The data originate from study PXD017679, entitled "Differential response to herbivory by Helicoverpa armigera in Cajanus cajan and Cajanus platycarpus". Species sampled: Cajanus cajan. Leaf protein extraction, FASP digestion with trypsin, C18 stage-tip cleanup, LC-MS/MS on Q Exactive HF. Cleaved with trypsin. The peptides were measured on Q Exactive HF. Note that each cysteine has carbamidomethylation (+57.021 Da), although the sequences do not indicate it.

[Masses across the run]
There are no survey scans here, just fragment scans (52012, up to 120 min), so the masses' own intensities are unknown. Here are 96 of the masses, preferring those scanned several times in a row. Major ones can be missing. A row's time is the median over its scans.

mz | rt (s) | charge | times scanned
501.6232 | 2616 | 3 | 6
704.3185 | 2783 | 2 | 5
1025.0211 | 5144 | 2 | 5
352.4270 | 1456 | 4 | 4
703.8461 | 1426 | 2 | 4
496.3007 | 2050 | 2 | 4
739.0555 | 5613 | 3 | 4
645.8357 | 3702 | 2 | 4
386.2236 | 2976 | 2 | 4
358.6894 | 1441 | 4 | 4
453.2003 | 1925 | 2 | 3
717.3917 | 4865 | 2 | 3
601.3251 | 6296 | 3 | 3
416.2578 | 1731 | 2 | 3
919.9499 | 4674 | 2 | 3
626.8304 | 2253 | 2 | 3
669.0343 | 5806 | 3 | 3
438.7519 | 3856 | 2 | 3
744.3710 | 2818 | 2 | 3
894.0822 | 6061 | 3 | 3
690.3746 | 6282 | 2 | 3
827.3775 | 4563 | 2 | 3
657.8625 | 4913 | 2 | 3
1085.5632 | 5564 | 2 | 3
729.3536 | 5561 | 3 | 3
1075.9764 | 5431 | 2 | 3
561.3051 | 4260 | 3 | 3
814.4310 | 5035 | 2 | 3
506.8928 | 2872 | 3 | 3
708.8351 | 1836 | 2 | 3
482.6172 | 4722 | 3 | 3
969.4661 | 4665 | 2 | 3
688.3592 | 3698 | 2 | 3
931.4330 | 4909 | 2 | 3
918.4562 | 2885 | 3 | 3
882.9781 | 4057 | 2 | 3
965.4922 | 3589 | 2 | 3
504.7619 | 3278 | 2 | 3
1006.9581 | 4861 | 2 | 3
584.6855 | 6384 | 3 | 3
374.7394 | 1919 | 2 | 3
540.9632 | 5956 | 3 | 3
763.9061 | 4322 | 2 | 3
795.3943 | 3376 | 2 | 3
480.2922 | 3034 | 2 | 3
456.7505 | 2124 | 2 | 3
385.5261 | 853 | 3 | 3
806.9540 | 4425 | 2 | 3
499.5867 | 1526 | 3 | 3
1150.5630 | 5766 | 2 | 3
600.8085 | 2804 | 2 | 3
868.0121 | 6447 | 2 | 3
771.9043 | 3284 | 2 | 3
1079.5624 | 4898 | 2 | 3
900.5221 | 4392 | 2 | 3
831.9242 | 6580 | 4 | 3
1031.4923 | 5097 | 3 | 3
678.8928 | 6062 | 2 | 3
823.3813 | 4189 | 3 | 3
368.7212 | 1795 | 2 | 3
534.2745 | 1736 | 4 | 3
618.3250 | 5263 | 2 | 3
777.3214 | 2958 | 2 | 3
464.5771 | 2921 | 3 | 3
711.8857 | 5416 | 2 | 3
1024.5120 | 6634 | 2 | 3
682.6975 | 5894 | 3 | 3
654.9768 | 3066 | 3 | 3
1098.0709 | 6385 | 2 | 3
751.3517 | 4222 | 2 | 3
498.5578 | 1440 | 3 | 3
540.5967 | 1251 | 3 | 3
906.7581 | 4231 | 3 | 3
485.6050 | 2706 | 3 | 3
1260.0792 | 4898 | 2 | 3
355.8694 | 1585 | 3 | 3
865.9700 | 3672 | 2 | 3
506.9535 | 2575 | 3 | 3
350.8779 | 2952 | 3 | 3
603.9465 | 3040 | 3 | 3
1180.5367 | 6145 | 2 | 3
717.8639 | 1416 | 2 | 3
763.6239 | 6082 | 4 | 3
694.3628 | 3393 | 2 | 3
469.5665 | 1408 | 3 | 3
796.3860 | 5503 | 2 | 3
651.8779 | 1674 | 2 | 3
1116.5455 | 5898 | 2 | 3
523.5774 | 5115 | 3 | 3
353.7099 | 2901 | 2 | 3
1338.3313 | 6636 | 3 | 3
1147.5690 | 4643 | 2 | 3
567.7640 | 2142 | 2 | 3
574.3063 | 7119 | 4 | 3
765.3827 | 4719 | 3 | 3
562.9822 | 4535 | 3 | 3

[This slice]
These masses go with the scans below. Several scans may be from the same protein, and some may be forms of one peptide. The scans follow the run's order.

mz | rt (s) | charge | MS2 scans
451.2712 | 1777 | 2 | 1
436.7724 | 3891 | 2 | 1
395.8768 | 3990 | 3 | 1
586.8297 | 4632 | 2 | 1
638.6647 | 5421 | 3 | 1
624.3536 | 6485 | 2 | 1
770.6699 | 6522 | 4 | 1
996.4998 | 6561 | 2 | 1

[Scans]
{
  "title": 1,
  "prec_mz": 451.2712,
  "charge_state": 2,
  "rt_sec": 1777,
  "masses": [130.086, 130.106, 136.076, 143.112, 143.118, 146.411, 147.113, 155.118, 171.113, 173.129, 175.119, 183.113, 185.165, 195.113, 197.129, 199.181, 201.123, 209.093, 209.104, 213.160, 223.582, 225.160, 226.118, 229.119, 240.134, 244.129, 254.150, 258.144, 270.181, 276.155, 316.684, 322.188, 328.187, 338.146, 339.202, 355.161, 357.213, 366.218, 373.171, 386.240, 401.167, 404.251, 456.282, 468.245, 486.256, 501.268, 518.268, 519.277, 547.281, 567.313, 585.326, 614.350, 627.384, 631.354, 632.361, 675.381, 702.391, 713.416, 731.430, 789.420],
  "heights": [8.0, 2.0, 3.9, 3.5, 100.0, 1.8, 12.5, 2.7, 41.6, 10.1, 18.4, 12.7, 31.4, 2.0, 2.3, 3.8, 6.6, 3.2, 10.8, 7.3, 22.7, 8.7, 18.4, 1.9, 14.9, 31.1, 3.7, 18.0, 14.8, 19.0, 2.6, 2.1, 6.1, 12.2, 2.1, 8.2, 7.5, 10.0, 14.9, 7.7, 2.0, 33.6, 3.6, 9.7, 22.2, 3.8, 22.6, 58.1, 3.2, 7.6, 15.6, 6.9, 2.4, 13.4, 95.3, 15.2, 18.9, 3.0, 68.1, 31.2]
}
Ranked matches:
- GLVIDKEK (confidence 99%)
Assigned peaks:
130.086	y1-NH3+
143.118	a2+
147.113	y1+
171.113	b2+
185.165	internal-LV-CO
201.123	internal-ID-CO
213.160	internal-LV
229.119	internal-ID
244.129	internal-DK
258.144	y2-H2O+
270.181	b3+
276.155	y2+
316.684	y5++
328.187	internal-VID
355.161	internal-DKE-H2O
357.213	y6-H2O++
366.218	y6++
373.171	internal-DKE
386.240	y3-H2O+
404.251	y3+
456.282	internal-VIDK
486.256	internal-IDKE
501.268	y4-H2O+
519.277	y4+
614.350	y5-H2O+
632.361	y5+
713.416	y6-H2O+
731.430	y6+

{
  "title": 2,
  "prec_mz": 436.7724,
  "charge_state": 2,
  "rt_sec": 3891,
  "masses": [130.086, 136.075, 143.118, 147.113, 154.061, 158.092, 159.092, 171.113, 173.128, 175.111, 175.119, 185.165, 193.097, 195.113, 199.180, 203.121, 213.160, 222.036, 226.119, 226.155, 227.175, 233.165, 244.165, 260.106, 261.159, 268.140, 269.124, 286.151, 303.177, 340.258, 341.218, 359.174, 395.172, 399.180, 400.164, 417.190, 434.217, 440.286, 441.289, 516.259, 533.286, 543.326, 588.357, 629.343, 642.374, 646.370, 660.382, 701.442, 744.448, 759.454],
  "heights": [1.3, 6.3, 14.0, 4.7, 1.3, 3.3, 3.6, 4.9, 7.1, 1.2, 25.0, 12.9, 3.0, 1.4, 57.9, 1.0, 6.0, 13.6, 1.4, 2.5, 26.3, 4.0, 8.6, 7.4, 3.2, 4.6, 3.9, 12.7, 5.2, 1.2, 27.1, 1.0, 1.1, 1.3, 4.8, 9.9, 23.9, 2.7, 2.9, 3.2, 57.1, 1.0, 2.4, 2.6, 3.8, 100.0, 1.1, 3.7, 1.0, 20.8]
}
Ranked matches:
- LLIVMQR (confidence 98%)
Assigned peaks:
158.092	y1-NH3+
175.119	y1+
185.165	internal-IV-CO
199.180	a2+
213.160	internal-IV
227.175	b2+
260.106	internal-MQ
286.151	y2-NH3+
303.177	y2+
340.258	b3+
359.174	internal-VMQ
417.190	y3-NH3+
434.217	y3+
516.259	y4-NH3+
533.286	y4+
629.343	y5-NH3+
646.370	y5+
759.454	y6+

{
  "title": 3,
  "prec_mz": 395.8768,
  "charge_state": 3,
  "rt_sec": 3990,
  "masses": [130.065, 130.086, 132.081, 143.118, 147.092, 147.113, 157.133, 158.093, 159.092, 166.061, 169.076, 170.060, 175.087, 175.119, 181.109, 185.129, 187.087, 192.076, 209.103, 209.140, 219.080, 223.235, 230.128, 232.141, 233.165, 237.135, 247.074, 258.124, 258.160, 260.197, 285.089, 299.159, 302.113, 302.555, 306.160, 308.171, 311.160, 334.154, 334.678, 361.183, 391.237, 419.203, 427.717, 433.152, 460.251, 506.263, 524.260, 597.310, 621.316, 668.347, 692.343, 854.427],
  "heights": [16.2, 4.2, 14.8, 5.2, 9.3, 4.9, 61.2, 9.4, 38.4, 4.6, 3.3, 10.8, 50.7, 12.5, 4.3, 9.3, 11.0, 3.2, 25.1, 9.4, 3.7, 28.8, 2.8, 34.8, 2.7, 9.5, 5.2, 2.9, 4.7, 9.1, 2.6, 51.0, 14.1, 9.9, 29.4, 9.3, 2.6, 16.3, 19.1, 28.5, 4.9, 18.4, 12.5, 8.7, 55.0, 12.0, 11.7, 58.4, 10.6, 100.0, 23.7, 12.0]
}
Ranked matches:
- ALFWAHVEGR (confidence 99%)
Assigned peaks:
157.133	a2+
158.093	y1-NH3+
159.092	immonium W
175.119	y1+
181.109	internal-AH-CO
185.129	b2+
209.103	internal-AH
209.140	internal-HV-CO
230.128	internal-WA-CO
232.141	y2+
237.135	internal-HV
258.124	internal-WA
299.159	y5++
306.160	internal-FW-CO
308.171	internal-AHV
334.154	internal-FW
334.678	y6++
361.183	y3+
419.203	y7-NH3++
427.717	y7++
460.251	y4+
597.310	y5+
668.347	y6+
854.427	y7+

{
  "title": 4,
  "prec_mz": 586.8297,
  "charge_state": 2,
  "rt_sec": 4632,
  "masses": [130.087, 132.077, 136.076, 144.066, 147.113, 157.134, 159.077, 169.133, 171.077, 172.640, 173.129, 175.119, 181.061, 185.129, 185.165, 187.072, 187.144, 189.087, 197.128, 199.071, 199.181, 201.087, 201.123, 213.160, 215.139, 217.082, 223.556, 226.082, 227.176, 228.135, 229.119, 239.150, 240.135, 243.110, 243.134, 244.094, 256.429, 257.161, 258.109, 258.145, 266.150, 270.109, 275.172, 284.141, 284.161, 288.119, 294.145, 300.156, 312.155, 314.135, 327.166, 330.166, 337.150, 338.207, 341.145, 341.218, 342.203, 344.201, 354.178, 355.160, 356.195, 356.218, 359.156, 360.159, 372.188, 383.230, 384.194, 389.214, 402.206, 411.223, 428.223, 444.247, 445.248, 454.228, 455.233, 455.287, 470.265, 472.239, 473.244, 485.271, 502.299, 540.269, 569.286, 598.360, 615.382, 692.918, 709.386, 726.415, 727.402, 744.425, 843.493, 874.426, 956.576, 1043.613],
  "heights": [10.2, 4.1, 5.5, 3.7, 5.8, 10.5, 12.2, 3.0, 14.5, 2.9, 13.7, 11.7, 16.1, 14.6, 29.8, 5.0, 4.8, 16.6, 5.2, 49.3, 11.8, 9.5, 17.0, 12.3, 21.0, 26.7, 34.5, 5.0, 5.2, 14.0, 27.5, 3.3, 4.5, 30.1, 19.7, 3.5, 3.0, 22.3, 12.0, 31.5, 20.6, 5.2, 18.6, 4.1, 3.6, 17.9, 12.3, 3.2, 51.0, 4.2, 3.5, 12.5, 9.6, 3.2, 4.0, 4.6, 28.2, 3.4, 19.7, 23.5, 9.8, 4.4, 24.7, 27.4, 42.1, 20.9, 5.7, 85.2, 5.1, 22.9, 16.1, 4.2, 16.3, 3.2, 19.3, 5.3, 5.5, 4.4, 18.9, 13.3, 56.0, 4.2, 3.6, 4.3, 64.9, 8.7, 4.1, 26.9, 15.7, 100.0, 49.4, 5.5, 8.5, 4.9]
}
Ranked matches:
- ESLVELINQK (confidence 99%)
Assigned peaks:
130.087	y1-NH3+
147.113	y1+
173.129	internal-SL-CO
185.165	internal-LV-CO
189.087	a2+
199.071	b2-H2O+
199.181	internal-LI-CO
201.123	internal-SL
213.160	internal-LV
215.139	internal-EL-CO
217.082	b2+
227.176	internal-LI
228.135	internal-IN
229.119	internal-VE
243.110	internal-NQ
243.134	internal-EL
257.161	y2-H2O+
258.145	y2-NH3+
275.172	y2+
312.155	b3-H2O+
330.166	b3+
338.207	internal-ELI-H2O
341.218	internal-LIN
342.203	internal-LVE
356.195	internal-INQ
356.218	internal-ELI
372.188	y3-NH3+
389.214	y3+
411.223	b4-H2O+
455.287	internal-LVEL
485.271	y4-NH3+
502.299	y4+
540.269	b5-H2O+
598.360	y5-NH3+
615.382	y5+
726.415	y6-H2O+
727.402	y6-NH3+
744.425	y6+
843.493	y7+
956.576	y8+
1043.613	y9+

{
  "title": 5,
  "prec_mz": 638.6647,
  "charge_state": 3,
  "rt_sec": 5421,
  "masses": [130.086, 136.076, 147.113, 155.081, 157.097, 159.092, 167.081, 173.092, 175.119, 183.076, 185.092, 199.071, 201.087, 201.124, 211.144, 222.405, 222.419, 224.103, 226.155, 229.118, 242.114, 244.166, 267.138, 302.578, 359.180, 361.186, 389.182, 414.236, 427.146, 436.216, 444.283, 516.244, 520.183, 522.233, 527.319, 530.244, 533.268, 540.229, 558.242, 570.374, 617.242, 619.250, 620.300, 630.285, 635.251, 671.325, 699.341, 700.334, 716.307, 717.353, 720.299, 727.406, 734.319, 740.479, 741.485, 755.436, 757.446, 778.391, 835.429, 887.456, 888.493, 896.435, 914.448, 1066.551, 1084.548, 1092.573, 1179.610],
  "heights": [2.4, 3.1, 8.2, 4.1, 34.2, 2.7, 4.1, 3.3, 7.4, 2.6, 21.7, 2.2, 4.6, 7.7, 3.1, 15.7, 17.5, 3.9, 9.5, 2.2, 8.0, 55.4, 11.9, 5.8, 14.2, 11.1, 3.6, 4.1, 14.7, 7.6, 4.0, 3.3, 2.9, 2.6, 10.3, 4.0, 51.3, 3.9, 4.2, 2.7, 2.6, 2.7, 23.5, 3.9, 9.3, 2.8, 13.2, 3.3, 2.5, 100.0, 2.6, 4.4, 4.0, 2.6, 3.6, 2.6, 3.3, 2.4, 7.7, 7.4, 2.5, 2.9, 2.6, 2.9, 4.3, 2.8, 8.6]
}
Ranked matches:
- EAEDLLKDLGIPSPSSSR (confidence 99%)
Assigned peaks:
157.097	internal-PS-CO
167.081	internal-PS-H2O
173.092	a2+
175.119	y1+
183.076	b2-H2O+
185.092	internal-PS
201.087	b2+
201.124	internal-DL-CO
211.144	internal-IP
229.118	internal-DL
267.138	y5++
359.180	y7++
414.236	internal-KDLG
427.146	b4-H2O+
436.216	y4+
516.244	y5-NH3+
530.244	a5+
533.268	y5+
540.229	b5-H2O+
558.242	b5+
620.300	y6+
671.325	b6+
699.341	y7-H2O+
717.353	y7+
887.456	y9+
896.435	b8-H2O+
914.448	b8+
1066.551	b10-H2O+
1084.548	b10+

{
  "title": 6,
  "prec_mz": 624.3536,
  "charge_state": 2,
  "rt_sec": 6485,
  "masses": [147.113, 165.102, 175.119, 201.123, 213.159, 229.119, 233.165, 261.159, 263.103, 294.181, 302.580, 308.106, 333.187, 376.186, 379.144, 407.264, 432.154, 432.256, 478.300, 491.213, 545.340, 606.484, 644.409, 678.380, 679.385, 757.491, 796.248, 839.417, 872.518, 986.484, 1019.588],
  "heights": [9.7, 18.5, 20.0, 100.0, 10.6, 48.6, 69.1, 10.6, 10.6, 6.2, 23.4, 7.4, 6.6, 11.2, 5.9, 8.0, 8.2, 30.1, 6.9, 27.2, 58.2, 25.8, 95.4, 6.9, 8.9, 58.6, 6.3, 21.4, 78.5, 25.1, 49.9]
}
Ranked matches:
- DLFDIVIVSAR (confidence 99%)
Assigned peaks:
175.119	y1+
201.123	a2+
213.159	internal-IV
229.119	b2+
233.165	internal-LF-CO
261.159	internal-LF
263.103	internal-FD
333.187	y3+
376.186	b3+
432.256	y4+
491.213	b4+
545.340	y5+
644.409	y6+
757.491	y7+
872.518	y8+
1019.588	y9+

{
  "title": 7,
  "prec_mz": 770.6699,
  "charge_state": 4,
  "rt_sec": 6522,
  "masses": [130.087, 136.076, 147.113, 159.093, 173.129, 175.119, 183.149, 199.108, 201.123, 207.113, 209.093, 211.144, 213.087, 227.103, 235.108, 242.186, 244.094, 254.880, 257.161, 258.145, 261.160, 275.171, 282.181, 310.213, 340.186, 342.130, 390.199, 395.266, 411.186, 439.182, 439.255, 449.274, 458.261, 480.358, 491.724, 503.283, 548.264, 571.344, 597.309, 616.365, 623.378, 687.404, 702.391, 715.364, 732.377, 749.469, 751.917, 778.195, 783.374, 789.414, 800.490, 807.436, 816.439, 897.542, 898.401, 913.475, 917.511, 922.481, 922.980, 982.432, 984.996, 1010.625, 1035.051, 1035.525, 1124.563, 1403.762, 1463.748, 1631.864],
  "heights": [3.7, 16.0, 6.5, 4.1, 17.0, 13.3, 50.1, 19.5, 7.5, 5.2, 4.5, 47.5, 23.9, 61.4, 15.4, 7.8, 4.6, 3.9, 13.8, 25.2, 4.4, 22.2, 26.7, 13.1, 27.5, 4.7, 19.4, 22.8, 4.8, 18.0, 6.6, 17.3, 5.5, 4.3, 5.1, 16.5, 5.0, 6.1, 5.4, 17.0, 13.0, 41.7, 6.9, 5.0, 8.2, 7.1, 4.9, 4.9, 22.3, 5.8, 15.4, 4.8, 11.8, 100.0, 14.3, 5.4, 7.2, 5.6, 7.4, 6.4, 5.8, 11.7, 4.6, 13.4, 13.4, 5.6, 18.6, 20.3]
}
Ranked matches:
- LKSEIMSKPELFVEPDPELPLALLDQK (confidence 99%)
Assigned peaks:
130.087	y1-NH3+
147.113	y1+
183.149	internal-LP-CO
199.108	internal-PE-CO
209.093	internal-PE-H2O
211.144	internal-LP
213.087	internal-PD
227.103	internal-PE
242.186	b2+
244.094	internal-DQ
257.161	y2-H2O+
258.145	y2-NH3+
261.160	internal-LF
275.171	y2+
282.181	internal-PLA
340.186	internal-PEL
342.130	internal-EPD
390.199	y3+
395.266	internal-LPLA
439.182	internal-EPDP
449.274	y8++
458.261	b4+
503.283	y4+
571.344	b5+
616.365	y5+
623.378	internal-PLALLD
687.404	y6+
702.391	b6+
715.364	internal-PELFVE
751.917	b13++
789.414	b7+
800.490	y7+
807.436	b14-H2O++
816.439	b14++
897.542	y8+
913.475	b16-H2O++
917.511	b8+
922.481	b16++
922.980	b16++ 13C
1010.625	y9+
1035.525	b18++
1403.762	b12+
1631.864	b14+

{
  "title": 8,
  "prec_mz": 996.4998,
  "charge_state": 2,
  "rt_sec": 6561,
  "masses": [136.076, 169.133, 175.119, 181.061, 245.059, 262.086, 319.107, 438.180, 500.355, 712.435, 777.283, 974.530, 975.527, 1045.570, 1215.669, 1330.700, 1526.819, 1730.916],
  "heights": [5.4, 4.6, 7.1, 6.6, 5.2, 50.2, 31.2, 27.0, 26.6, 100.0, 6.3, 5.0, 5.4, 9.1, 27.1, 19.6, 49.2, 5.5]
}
Ranked matches:
- NM[+15.9949]GFPVDGLAFDPDLVIR (confidence 99%)
Assigned peaks:
175.119	y1+
245.059	b2-NH3+
262.086	b2+
319.107	b3+
500.355	y4+
712.435	y6+
974.530	y8+
975.527	y8+ 13C
1045.570	y9+
1215.669	y11+
1330.700	y12+
1526.819	y14+
1730.916	y16+

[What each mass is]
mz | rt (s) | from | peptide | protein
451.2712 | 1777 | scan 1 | GLVIDKEK | Cytosolic purine 5'-nucleotidase (A0A151SSF2)
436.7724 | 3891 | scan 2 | LLIVMQR | Cytosolic purine 5'-nucleotidase (A0A151SSF2)
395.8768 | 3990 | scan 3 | ALFWAHVEGR | Cytosolic purine 5'-nucleotidase (A0A151SSF2)
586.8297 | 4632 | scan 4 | ESLVELINQK | Cytosolic purine 5'-nucleotidase (A0A151SSF2)
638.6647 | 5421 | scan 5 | EAEDLLKDLGIPSPSSSR | Cytosolic purine 5'-nucleotidase (A0A151SSF2)
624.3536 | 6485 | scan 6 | DLFDIVIVSAR | Cytosolic purine 5'-nucleotidase (A0A151SSF2)
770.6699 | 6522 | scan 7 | LKSEIMSKPELFVEPDPELPLALLDQK | Cytosolic purine 5'-nucleotidase (A0A151SSF2)
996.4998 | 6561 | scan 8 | NM[+15.9949]GFPVDGLAFDPDLVIR | Cytosolic purine 5'-nucleotidase (A0A151SSF2)

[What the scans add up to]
- Scans 1, 2, 3, 4, 5, 6, 7 and 8: 8 peptides of Cytosolic purine 5'-nucleotidase (KK1_004024, A0A151SSF2). These scans cover residues 121-138, 188-213, 302-338, 375-385, 481-490 and 533-539 of its 626 residues.